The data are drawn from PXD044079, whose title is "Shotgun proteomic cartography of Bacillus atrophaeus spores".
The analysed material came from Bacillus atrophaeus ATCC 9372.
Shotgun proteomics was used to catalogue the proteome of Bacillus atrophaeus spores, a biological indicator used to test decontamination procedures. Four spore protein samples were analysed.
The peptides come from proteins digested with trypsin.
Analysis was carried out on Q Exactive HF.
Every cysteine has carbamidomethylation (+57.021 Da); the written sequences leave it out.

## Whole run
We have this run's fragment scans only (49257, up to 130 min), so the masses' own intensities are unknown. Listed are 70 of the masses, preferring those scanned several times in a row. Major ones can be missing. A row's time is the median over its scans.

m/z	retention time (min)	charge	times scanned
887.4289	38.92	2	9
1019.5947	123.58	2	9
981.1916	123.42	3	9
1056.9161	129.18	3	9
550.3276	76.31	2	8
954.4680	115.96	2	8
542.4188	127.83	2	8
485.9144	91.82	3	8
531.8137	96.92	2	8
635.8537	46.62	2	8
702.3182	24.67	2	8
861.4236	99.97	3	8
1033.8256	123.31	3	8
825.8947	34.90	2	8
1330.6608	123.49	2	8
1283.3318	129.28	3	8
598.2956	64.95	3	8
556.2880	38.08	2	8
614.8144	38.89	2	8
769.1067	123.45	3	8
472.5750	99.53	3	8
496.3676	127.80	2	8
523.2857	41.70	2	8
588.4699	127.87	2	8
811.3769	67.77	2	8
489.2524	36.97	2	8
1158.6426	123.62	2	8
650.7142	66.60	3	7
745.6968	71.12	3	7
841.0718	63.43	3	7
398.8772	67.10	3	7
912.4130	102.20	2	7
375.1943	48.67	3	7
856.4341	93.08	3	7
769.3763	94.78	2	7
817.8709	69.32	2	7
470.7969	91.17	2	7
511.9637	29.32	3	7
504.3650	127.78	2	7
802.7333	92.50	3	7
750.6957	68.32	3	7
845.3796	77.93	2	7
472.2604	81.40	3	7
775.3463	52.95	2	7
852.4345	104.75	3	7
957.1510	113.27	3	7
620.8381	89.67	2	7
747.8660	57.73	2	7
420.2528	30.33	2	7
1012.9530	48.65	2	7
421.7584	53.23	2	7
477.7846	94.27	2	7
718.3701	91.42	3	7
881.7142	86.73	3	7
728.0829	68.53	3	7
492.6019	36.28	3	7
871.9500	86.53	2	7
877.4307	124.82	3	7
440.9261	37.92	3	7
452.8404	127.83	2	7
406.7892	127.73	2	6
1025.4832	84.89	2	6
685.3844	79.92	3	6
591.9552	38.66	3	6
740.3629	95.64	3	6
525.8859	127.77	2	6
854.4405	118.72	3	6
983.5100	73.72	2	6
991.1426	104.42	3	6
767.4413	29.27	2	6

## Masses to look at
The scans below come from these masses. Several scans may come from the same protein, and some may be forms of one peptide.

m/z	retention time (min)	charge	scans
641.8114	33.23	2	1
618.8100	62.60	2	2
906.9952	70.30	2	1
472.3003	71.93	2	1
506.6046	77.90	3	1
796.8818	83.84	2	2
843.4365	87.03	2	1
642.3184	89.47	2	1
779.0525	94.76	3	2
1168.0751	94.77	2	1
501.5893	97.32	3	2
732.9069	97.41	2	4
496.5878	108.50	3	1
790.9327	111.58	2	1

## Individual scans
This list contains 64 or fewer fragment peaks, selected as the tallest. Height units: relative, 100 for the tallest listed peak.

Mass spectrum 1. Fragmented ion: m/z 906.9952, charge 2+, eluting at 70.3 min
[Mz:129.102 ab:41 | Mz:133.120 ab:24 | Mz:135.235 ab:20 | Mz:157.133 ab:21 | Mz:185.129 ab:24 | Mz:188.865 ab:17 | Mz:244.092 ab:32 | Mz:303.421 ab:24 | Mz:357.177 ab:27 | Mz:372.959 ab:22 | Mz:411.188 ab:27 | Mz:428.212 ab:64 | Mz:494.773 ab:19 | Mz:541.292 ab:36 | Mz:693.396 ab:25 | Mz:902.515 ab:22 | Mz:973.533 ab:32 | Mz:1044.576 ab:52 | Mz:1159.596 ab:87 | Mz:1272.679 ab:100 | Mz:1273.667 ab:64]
Candidate sequences:
1) LANEILDAANNTGAAVKK | 0.90
From: Small ribosomal subunit protein uS7 (rpsG, A0ABN3ZGN3)
Peaks accounted for: 129.102 -> y1-H2O, 157.133 -> a2, 185.129 -> b2, 244.092 -> internal NE, 357.177 -> internal NEI, 411.188 -> b4-NH3, 428.212 -> b4, 541.292 -> b5, 693.396 -> y14²⁺, 902.515 -> y9, 973.533 -> y10, 1044.576 -> y11, 1159.596 -> y12, 1272.679 -> y13

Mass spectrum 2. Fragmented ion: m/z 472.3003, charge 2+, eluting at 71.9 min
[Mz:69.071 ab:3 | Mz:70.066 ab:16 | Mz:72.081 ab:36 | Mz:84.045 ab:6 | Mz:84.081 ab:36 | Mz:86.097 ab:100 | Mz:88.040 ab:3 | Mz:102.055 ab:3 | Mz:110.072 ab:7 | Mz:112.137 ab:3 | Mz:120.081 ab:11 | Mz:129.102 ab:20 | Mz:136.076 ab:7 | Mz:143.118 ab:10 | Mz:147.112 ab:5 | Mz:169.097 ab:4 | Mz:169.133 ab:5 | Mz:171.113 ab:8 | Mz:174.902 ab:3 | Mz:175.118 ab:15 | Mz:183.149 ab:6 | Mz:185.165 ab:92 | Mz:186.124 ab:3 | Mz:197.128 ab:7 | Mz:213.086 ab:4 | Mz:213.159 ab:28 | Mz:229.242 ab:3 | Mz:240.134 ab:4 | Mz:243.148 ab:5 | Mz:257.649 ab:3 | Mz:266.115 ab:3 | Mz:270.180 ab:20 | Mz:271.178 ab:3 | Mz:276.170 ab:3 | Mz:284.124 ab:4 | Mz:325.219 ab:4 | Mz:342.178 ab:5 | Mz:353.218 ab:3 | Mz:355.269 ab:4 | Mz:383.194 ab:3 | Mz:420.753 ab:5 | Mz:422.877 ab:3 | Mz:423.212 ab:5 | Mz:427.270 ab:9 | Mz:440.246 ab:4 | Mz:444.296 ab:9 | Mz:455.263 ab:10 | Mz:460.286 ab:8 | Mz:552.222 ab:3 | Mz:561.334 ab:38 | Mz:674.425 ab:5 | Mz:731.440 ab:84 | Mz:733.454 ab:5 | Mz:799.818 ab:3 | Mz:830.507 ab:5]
Candidate sequences:
1) LVGITTAIR | 0.99
From: DGQHR domain-containing protein (BATR1942_07685, A0ABN3ZAB1)
Peaks accounted for: 72.081 -> immonium V, 86.097 -> immonium L/I, 143.118 -> internal GI-CO, 171.113 -> internal GI, 175.118 -> y1, 185.165 -> a2, 213.159 -> b2, 270.180 -> b3, 271.178 -> y2-NH3, 460.286 -> y4, 561.334 -> y5, 731.440 -> y7, 830.507 -> y8

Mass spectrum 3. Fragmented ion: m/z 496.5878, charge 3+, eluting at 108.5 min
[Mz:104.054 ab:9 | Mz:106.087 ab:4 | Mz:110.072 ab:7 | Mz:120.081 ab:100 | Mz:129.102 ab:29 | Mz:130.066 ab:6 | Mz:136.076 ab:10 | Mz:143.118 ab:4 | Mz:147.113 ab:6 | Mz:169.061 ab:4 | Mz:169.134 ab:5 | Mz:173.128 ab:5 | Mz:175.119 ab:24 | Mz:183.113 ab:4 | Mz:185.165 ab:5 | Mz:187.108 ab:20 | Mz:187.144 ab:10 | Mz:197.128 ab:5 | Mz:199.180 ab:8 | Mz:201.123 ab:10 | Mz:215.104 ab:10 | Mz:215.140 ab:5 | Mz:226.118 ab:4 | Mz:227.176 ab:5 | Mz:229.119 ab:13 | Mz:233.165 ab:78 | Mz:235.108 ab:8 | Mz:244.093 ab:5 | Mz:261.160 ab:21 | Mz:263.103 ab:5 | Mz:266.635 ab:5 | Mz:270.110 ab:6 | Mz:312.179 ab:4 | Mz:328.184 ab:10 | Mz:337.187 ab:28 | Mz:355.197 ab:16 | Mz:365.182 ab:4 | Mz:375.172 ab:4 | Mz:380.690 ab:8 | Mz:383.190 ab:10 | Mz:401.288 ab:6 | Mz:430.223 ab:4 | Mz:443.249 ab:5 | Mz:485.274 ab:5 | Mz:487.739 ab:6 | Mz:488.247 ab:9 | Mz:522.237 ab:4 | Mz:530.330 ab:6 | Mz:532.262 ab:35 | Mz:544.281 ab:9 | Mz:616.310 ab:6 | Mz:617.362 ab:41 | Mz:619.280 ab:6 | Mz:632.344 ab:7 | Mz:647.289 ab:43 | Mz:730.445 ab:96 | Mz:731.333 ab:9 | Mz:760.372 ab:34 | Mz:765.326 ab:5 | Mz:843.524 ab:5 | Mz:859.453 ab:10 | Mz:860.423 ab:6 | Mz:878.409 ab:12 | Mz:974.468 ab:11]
Candidate sequences:
1) EGTILDVLDGYHR | 0.99
From: DGQHR domain-containing protein (BATR1942_07685, A0ABN3ZAB1)
Peaks accounted for: 110.072 -> immonium H, 136.076 -> immonium Y, 169.061 -> b2-H2O, 175.119 -> y1, 266.635 -> y4²⁺, 270.110 -> b3-H2O, 312.179 -> y2, 328.184 -> internal LDV, 380.690 -> y6²⁺, 383.190 -> b4-H2O, 430.223 -> y7²⁺, 443.249 -> internal TILD, 487.739 -> y8²⁺, 532.262 -> y4, 544.281 -> y9²⁺, 647.289 -> y5, 760.372 -> y6, 974.468 -> y8
Likely interfering peptide: FIISELIR/2 at m/z 495.80, with 261.160 -> b2, 401.288 -> y3, 530.330 -> y4, 617.362 -> y5, 730.445 -> y6, 843.524 -> y7

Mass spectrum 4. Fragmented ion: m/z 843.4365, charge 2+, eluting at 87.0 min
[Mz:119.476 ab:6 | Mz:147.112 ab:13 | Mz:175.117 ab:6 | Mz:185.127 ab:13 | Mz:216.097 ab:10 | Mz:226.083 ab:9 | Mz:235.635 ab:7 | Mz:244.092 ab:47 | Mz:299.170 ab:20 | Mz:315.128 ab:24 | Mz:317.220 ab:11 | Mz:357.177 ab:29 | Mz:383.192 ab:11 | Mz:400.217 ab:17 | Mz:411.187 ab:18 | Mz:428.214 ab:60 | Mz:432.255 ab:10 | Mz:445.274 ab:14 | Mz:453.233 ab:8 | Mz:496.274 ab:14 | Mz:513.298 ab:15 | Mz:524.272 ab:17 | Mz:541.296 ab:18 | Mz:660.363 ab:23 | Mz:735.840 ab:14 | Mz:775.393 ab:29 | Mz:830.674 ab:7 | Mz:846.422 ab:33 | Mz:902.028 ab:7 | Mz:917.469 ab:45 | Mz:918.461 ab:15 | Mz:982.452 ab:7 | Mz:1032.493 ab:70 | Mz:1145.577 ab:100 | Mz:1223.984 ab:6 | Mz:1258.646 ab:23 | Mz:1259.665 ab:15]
Against scan 1, this peptide measures about 127.12 Da lighter. Shared peaks include that scan's b2, b4 and b5. Moved by the same mass: that scan's y9 to 775.393 (y8 here), y10 to 846.422 (y9 here), y11 to 917.469 (y10 here), y12 to 1032.493 (y11 here), y13 to 1145.577 (y12 here).
Candidate sequences:
1) LANEILDAAN(deam)NTGAAVK | 0.95
From: Small ribosomal subunit protein uS7 (rpsG, A0ABN3ZGN3)
Peaks accounted for: 147.112 -> y1, 185.127 -> b2, 216.097 -> internal NT, 226.083 -> internal NE-H2O, 244.092 -> internal NE, 299.170 -> b3, 315.128 -> internal ANE, 317.220 -> y3, 357.177 -> internal NEI, 400.217 -> a4, 411.187 -> b4-NH3, 428.214 -> b4, 445.274 -> y5, 513.298 -> a5, 524.272 -> b5-NH3, 541.296 -> b5, 660.363 -> y7, 775.393 -> y8, 846.422 -> y9, 917.469 -> y10, 1032.493 -> y11, 1145.577 -> y12, 1258.646 -> y13

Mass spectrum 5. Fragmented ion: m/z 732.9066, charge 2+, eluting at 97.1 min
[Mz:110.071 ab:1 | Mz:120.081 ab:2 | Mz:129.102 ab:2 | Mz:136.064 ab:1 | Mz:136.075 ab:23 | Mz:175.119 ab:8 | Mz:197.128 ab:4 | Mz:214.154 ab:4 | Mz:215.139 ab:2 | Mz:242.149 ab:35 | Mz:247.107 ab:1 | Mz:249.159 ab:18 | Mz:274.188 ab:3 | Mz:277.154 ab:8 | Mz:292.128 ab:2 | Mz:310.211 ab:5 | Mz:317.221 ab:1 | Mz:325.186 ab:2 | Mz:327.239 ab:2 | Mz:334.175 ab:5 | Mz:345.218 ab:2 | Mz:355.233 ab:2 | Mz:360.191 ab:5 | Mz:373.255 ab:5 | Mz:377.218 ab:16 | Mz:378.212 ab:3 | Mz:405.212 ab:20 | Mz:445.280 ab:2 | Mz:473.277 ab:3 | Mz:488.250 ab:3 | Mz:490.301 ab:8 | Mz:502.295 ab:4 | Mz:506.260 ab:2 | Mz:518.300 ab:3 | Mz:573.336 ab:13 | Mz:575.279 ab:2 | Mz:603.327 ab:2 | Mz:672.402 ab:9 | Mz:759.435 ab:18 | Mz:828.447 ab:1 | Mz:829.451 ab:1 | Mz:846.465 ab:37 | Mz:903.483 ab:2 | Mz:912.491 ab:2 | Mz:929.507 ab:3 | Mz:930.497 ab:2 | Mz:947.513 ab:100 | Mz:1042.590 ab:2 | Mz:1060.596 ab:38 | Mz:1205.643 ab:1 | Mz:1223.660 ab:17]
Candidate sequences:
1) AGIYITSSVAEVVR | 0.99
From: Uncharacterized protein (BATR1942_03655, A0ABM5LV06)
Peaks accounted for: 136.075 -> immonium Y, 175.119 -> y1, 197.128 -> internal IT-H2O, 214.154 -> a3, 215.139 -> internal IT, 242.149 -> b3, 249.159 -> internal IY-CO, 274.188 -> y2, 277.154 -> internal IY, 334.175 -> internal GIY, 373.255 -> y3, 377.218 -> a4, 405.212 -> b4, 490.301 -> a5, 502.295 -> y4, 518.300 -> b5, 573.336 -> y5, 603.327 -> y11-H2O²⁺, 672.402 -> y6, 759.435 -> y7, 828.447 -> y8-H2O, 829.451 -> y8-H2O iso1, 846.465 -> y8, 929.507 -> y9-H2O, 947.513 -> y9, 1042.590 -> y10-H2O, 1060.596 -> y10, 1205.643 -> y11-H2O, 1223.660 -> y11

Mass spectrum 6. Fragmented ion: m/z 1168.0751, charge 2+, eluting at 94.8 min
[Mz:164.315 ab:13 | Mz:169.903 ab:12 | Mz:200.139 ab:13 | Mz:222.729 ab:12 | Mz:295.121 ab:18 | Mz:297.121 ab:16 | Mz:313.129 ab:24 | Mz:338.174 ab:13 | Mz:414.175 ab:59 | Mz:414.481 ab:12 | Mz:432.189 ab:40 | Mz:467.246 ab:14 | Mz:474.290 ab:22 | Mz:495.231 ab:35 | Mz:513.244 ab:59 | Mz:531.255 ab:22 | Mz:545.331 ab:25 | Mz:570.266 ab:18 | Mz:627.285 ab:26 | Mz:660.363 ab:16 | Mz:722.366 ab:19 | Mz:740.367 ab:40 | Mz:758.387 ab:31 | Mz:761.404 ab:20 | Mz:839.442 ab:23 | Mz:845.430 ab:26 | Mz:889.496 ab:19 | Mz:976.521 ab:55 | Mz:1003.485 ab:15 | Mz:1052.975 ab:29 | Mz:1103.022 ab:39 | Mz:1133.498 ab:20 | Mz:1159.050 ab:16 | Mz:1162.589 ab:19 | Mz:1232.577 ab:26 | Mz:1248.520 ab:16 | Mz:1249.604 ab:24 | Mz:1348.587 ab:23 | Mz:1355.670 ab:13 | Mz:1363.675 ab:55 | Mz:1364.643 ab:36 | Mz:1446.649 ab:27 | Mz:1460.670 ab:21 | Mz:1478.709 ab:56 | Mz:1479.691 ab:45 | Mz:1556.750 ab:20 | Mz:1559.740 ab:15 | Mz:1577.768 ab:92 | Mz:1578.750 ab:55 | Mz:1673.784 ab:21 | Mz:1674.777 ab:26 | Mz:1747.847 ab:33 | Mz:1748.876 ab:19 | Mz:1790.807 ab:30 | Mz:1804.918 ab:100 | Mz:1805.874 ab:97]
Candidate sequences:
1) GSWTVGGIVDNSADSKTDAKDVI | 0.99
From: Uncharacterized protein (BATR1942_03655, A0ABM5LV06)
Peaks accounted for: 200.139 -> internal AK, 313.129 -> b3-H2O, 414.175 -> b4-H2O, 432.189 -> b4, 474.290 -> y4, 513.244 -> b5-H2O, 531.255 -> b5, 545.331 -> y5, 570.266 -> b6-H2O, 627.285 -> b7-H2O, 660.363 -> y6, 740.367 -> b8-H2O, 758.387 -> b8, 761.404 -> y7, 839.442 -> b9-H2O, 889.496 -> y8, 976.521 -> y9, 1052.975 -> b21²⁺, 1159.050 -> parent-H2O²⁺, 1162.589 -> y11, 1232.577 -> y12-NH3, 1249.604 -> y12, 1363.675 -> y13, 1446.649 -> b15, 1460.670 -> y14-H2O, 1478.709 -> y14, 1556.750 -> b16-H2O, 1559.740 -> y15-H2O, 1577.768 -> y15, 1747.847 -> y17, 1790.807 -> b18, 1804.918 -> y18

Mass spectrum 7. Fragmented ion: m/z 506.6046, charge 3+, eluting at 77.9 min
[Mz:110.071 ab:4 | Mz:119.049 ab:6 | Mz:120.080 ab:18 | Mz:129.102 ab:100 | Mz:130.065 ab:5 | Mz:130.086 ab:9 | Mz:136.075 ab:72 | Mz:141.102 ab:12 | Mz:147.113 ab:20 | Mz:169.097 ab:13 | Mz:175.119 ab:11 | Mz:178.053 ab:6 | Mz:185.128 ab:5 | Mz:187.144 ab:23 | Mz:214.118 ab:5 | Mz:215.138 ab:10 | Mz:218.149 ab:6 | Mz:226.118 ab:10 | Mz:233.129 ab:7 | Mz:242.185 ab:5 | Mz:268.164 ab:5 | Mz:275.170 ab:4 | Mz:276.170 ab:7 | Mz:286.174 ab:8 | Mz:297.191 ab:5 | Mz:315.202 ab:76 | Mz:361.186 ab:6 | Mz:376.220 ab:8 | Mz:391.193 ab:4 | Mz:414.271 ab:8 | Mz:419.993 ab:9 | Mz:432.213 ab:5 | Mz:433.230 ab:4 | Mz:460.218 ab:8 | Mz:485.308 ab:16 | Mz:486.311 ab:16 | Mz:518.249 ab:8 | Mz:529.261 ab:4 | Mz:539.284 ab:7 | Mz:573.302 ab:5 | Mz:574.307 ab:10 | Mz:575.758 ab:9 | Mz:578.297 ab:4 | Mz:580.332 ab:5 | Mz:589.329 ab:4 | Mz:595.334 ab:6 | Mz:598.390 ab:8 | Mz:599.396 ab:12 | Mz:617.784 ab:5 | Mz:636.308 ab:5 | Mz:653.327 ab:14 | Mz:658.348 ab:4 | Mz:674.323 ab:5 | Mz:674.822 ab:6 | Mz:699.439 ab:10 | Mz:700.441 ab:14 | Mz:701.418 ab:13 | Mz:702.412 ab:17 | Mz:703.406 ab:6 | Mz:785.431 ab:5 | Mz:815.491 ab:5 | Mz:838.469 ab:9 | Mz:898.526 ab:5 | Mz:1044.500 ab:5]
Candidate sequences:
1) VFKVDIYNYTQK | 0.99
From: DGQHR domain-containing protein (BATR1942_07685, A0ABN3ZAB1)
Peaks accounted for: 120.080 -> immonium F, 129.102 -> y1-H2O, 130.086 -> y1-NH3, 136.075 -> immonium Y, 147.113 -> y1, 275.170 -> y2, 376.220 -> y3, 539.284 -> y4, 589.329 -> b5, 636.308 -> y5-NH3, 653.327 -> y5, 702.412 -> b6, 1044.500 -> y8

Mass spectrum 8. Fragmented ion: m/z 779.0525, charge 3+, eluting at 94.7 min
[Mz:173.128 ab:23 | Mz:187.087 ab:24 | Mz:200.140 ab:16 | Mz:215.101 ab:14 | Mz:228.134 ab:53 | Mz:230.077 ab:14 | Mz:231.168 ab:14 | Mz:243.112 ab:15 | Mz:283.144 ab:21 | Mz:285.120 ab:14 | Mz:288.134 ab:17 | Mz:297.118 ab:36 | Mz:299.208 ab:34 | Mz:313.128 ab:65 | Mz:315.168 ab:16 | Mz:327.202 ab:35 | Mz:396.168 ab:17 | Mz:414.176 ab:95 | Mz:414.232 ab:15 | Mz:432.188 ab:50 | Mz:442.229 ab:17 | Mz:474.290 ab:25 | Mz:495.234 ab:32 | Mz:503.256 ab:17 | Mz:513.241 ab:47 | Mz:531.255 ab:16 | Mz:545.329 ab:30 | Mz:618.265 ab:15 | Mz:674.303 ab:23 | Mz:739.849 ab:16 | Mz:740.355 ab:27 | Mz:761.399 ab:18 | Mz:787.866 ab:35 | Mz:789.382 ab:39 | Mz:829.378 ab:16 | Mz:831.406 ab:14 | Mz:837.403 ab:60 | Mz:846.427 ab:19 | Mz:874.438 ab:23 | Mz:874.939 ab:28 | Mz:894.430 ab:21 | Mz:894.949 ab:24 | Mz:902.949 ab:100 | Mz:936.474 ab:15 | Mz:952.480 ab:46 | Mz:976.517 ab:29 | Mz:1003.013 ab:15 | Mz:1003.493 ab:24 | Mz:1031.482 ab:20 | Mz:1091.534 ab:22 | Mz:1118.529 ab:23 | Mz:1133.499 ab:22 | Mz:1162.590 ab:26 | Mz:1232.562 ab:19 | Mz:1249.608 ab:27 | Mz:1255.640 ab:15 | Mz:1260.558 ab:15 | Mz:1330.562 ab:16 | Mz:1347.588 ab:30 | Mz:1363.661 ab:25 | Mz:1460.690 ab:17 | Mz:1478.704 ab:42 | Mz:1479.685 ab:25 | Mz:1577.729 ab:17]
The same neutral mass as scan 6, in a different charge state and at about the same time. The peaks in common include scan 6's y4, y5, y7, y9, y11, y12, y13 and y14.
Candidate sequences:
1) GSWTVGGIVDNSADSKTDAKDVI | 0.99
From: Uncharacterized protein (BATR1942_03655, A0ABM5LV06)
Peaks accounted for: 200.140 -> internal AK, 215.101 -> internal VD, 228.134 -> internal GGI, 230.077 -> internal DN, 231.168 -> y2, 288.134 -> internal WT, 313.128 -> b3-H2O, 327.202 -> internal VGGI, 414.176 -> b4-H2O, 414.232 -> internal AKDV, 432.188 -> b4, 442.229 -> internal IVDN, 474.290 -> y4, 503.256 -> a5, 513.241 -> b5-H2O, 531.255 -> b5, 545.329 -> y5, 739.849 -> y14²⁺, 740.355 -> y14²⁺ iso1, 761.399 -> y7, 787.866 -> b16²⁺, 789.382 -> y15²⁺, 829.378 -> b17-H2O²⁺, 837.403 -> y16-NH3²⁺, 874.438 -> y17²⁺, 874.939 -> y17²⁺ iso1, 894.430 -> y18-NH3²⁺, 902.949 -> y18²⁺, 952.480 -> y19²⁺, 976.517 -> y9, 1003.013 -> y20²⁺, 1162.590 -> y11, 1249.608 -> y12, 1363.661 -> y13, 1460.690 -> y14-H2O, 1478.704 -> y14

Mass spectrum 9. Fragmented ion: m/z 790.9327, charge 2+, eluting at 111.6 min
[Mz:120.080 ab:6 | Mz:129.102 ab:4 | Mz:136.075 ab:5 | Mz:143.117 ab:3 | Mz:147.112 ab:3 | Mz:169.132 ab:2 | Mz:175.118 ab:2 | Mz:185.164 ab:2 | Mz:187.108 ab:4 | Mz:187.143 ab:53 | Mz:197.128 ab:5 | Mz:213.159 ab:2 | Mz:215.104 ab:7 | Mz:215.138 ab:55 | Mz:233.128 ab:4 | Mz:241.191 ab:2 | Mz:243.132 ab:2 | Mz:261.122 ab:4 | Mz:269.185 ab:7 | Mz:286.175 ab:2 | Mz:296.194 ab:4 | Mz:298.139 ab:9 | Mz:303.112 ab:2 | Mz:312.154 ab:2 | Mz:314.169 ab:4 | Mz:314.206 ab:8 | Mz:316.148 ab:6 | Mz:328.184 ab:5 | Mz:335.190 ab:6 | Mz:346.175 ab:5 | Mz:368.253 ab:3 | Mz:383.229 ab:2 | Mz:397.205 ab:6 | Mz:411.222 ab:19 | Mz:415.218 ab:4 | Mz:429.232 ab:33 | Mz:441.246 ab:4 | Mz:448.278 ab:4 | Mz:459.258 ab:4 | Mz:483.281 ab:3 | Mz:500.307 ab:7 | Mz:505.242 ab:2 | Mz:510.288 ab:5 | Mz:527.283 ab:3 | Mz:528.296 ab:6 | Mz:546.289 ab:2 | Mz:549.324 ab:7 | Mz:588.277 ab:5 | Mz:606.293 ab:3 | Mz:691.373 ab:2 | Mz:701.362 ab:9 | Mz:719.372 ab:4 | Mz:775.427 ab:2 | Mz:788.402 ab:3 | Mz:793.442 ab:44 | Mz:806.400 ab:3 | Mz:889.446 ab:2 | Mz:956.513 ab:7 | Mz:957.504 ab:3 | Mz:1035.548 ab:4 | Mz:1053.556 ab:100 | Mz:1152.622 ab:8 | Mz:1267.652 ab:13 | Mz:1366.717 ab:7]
Candidate sequences:
1) TLVDVPYPFTISTK | 0.99
From: DUF177 domain-containing protein (BATR1942_05325, A0ABN3Z984)
Peaks accounted for: 120.080 -> immonium F, 129.102 -> y1-H2O, 136.075 -> immonium Y, 147.112 -> y1, 185.164 -> internal LV-CO, 187.108 -> internal VD-CO, 187.143 -> a2, 197.128 -> b2-H2O, 213.159 -> internal LV, 215.104 -> internal VD, 215.138 -> b2, 233.128 -> internal PY-CO, 261.122 -> internal PY, 296.194 -> b3-H2O, 312.154 -> internal DVP, 314.169 -> internal VDV, 314.206 -> b3, 328.184 -> internal LVD, 335.190 -> y3, 346.175 -> internal PFT, 411.222 -> b4-H2O, 429.232 -> b4, 448.278 -> y4, 459.258 -> internal PFTI, 500.307 -> a5, 505.242 -> internal PYPF, 510.288 -> b5-H2O, 527.283 -> y9²⁺, 528.296 -> b5, 546.289 -> internal PFTIS, 549.324 -> y5, 606.293 -> internal PYPFT, 719.372 -> internal PYPFTI, 775.427 -> y7-H2O, 793.442 -> y7, 956.513 -> y8, 1035.548 -> y9-H2O, 1053.556 -> y9, 1152.622 -> y10, 1267.652 -> y11, 1366.717 -> y12

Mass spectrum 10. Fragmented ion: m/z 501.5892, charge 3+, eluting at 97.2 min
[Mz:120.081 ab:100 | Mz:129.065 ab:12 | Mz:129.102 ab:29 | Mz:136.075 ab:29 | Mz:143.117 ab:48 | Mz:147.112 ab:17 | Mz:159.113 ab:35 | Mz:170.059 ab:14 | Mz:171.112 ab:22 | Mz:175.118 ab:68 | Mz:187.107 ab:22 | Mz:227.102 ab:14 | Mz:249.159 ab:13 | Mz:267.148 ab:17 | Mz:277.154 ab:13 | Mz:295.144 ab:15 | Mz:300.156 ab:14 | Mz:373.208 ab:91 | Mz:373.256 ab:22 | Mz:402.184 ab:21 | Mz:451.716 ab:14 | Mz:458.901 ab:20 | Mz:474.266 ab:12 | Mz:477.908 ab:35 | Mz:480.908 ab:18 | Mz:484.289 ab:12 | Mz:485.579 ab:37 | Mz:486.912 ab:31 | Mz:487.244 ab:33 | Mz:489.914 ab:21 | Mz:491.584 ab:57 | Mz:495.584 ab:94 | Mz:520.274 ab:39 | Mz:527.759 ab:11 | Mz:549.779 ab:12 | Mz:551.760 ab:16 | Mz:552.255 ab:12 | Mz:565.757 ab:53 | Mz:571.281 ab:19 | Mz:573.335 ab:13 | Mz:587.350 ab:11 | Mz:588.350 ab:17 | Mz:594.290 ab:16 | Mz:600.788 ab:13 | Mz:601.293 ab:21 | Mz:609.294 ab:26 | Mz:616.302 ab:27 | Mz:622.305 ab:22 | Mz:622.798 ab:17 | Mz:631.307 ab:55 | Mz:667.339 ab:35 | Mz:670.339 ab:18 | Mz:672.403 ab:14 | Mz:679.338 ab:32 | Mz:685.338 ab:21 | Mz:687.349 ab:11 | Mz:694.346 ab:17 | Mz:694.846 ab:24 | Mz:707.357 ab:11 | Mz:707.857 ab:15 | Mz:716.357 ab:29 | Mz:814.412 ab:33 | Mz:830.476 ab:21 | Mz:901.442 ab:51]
Candidate sequences: no reliable match

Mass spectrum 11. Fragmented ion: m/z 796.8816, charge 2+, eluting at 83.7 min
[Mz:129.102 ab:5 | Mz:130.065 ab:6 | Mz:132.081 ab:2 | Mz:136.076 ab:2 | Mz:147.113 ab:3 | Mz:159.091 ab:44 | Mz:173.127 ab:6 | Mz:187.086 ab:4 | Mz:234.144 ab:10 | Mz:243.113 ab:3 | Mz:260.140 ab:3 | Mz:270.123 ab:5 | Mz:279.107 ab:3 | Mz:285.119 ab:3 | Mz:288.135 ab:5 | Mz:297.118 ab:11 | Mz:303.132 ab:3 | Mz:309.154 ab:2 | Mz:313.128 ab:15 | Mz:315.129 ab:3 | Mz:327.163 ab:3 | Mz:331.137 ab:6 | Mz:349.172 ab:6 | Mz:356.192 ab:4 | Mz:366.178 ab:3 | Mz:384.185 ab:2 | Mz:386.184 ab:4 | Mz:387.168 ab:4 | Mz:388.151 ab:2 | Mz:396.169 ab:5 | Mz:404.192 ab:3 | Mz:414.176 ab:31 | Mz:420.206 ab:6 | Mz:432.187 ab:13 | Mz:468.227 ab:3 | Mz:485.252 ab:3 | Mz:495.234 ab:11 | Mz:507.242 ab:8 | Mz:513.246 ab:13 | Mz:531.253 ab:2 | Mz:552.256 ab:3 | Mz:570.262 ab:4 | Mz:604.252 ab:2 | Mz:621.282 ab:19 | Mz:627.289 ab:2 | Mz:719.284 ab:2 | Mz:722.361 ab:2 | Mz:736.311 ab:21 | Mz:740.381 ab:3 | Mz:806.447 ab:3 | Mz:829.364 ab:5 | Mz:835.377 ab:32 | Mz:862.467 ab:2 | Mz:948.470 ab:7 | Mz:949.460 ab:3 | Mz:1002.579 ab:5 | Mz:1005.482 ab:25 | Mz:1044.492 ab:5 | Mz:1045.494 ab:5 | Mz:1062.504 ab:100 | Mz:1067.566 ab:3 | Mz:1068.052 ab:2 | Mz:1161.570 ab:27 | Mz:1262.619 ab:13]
Relative to scan 6, this peptide measures about 742.39 Da lighter. The peaks in common include that scan's b4 and b5. Shifted by that mass: that scan's y8 to 147.113 (y1 here), y11 to 420.206 (y4 here), y13 to 621.282 (y6 here), y14 to 736.311 (y7 here), y15 to 835.377 (y8 here).
Candidate sequences:
1) GSWTVGGIVDNSADSK | 0.99
From: Uncharacterized protein (BATR1942_03655, A0ABM5LV06)
Peaks accounted for: 129.102 -> y1-H2O, 147.113 -> y1, 159.091 -> immonium W, 234.144 -> y2, 260.140 -> internal WT-CO, 270.123 -> internal WT-H2O, 288.135 -> internal WT, 313.128 -> b3-H2O, 331.137 -> b3, 349.172 -> y3, 404.192 -> a4, 414.176 -> b4-H2O, 420.206 -> y4, 432.187 -> b4, 507.242 -> y5, 513.246 -> b5-H2O, 531.253 -> b5, 570.262 -> b6-H2O, 604.252 -> y6-NH3, 621.282 -> y6, 627.289 -> b7-H2O, 719.284 -> y7-NH3, 736.311 -> y7, 835.377 -> y8, 948.470 -> y9, 1005.482 -> y10, 1044.492 -> y11-H2O, 1045.494 -> y11-H2O iso1, 1062.504 -> y11, 1161.570 -> y12, 1262.619 -> y13

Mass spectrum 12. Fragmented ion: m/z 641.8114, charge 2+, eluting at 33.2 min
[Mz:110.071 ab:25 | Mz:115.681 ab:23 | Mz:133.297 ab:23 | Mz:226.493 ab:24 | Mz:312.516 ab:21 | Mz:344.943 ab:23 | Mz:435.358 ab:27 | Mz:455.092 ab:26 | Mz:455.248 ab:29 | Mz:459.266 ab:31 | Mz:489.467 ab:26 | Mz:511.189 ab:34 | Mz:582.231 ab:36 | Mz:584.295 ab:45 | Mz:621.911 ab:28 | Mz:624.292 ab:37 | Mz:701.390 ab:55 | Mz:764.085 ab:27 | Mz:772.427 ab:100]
Candidate sequences: unknown

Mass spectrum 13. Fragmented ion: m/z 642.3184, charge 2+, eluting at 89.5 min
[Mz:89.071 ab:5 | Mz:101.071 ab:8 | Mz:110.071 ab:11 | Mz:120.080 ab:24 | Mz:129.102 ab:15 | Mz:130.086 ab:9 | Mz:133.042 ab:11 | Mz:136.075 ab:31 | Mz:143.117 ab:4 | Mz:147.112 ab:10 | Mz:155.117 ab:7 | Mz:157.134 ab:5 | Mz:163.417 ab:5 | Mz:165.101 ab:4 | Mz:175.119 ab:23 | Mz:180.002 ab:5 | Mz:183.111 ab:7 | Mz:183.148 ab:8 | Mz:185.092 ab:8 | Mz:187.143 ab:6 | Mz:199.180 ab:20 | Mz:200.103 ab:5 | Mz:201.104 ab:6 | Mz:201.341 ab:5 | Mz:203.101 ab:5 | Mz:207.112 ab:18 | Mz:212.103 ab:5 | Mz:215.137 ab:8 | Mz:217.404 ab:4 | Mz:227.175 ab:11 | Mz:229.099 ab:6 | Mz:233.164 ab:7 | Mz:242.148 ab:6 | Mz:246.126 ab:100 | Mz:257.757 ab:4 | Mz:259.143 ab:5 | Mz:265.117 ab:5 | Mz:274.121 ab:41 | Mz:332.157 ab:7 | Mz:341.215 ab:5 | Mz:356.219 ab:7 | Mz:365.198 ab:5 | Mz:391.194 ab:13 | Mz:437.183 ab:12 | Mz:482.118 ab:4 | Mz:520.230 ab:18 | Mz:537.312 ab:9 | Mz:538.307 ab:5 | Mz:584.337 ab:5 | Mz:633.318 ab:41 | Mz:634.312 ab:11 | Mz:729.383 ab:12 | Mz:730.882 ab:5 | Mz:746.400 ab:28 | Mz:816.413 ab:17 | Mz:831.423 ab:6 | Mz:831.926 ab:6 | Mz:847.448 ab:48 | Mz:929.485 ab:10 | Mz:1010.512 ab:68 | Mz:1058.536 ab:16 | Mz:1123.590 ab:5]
Candidate sequences:
1) CLYTILESER | 0.99
From: DGQHR domain-containing protein (BATR1942_07685, A0ABN3ZAB1)
Peaks accounted for: 133.042 -> a1, 136.075 -> immonium Y, 175.119 -> y1, 187.143 -> internal TI-CO, 199.180 -> internal IL-CO, 215.137 -> internal TI, 227.175 -> internal IL, 246.126 -> a2, 265.117 -> internal YT, 274.121 -> b2, 356.219 -> internal ILE, 391.194 -> y3, 437.183 -> b3, 520.230 -> y4, 633.318 -> y5, 746.400 -> y6, 847.448 -> y7, 1010.512 -> y8, 1123.590 -> y9

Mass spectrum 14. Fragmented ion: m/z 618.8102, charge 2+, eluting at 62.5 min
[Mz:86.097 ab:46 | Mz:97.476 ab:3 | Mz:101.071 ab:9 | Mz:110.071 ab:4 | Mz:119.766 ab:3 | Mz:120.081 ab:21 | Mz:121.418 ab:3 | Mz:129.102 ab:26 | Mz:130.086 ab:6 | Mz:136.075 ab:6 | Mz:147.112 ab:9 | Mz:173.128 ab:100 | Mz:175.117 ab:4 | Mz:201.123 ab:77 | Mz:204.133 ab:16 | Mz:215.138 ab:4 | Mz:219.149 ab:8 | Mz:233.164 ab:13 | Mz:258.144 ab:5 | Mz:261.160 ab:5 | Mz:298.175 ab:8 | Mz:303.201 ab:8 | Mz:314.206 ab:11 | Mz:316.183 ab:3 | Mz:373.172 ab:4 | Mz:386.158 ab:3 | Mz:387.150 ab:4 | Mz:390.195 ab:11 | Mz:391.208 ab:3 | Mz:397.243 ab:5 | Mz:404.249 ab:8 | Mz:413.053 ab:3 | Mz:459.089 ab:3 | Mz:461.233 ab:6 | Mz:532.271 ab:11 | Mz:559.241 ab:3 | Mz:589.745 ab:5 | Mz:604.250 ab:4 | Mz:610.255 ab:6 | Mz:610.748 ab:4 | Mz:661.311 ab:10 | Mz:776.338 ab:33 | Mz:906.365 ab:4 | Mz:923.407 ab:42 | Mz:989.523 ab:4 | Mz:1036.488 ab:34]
Candidate sequences:
1) TVIFDEAANEK | 0.99
From: DGQHR domain-containing protein (BATR1942_07685, A0ABN3ZAB1)
Peaks accounted for: 86.097 -> immonium L/I, 120.081 -> immonium F, 129.102 -> y1-H2O, 130.086 -> y1-NH3, 147.112 -> y1, 173.128 -> a2, 201.123 -> b2, 233.164 -> internal IF-CO, 258.144 -> y2-H2O, 261.160 -> internal IF, 314.206 -> b3, 373.172 -> y3-NH3, 387.150 -> internal DEAA, 390.195 -> y3, 461.233 -> y4, 532.271 -> y5, 661.311 -> y6, 776.338 -> y7, 923.407 -> y8, 1036.488 -> y9

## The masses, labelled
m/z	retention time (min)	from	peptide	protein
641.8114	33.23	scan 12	not assigned	-
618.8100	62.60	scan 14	TVIFDEAANEK	DGQHR domain-containing protein (A0ABN3ZAB1)
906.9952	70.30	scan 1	LANEILDAANNTGAAVKK	rpsG
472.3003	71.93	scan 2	LVGITTAIR	DGQHR domain-containing protein (A0ABN3ZAB1)
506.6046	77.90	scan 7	VFKVDIYNYTQK	DGQHR domain-containing protein (A0ABN3ZAB1)
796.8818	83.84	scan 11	GSWTVGGIVDNSADSK	Uncharacterized protein (A0ABM5LV06)
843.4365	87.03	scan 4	LANEILDAAN(deam)NTGAAVK	rpsG
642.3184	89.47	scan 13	CLYTILESER	DGQHR domain-containing protein (A0ABN3ZAB1)
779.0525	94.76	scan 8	GSWTVGGIVDNSADSKTDAKDVI	Uncharacterized protein (A0ABM5LV06)
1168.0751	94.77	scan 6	GSWTVGGIVDNSADSKTDAKDVI	Uncharacterized protein (A0ABM5LV06)
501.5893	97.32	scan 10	not assigned	-
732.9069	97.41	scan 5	AGIYITSSVAEVVR	Uncharacterized protein (A0ABM5LV06)
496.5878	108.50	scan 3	EGTILDVLDGYHR	DGQHR domain-containing protein (A0ABN3ZAB1)
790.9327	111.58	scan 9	TLVDVPYPFTISTK	DUF177 domain-containing protein (A0ABN3Z984)

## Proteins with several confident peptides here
- Scans 1 and 4: 2 peptides of Small ribosomal subunit protein uS7 (rpsG, A0ABN3ZGN3). These scans cover residues 120-137 of its 156 residues.
- Scans 2, 3, 7, 13 and 14: 5 peptides of DGQHR domain-containing protein (BATR1942_07685, A0ABN3ZAB1). These scans cover residues 2-12, 73-82, 221-242 and 254-265 of its 463 residues.
- Scans 5, 6, 8 and 11: 3 peptides of Uncharacterized protein (BATR1942_03655, A0ABM5LV06). These scans cover residues 594-607 and 614-636 of its 636 residues.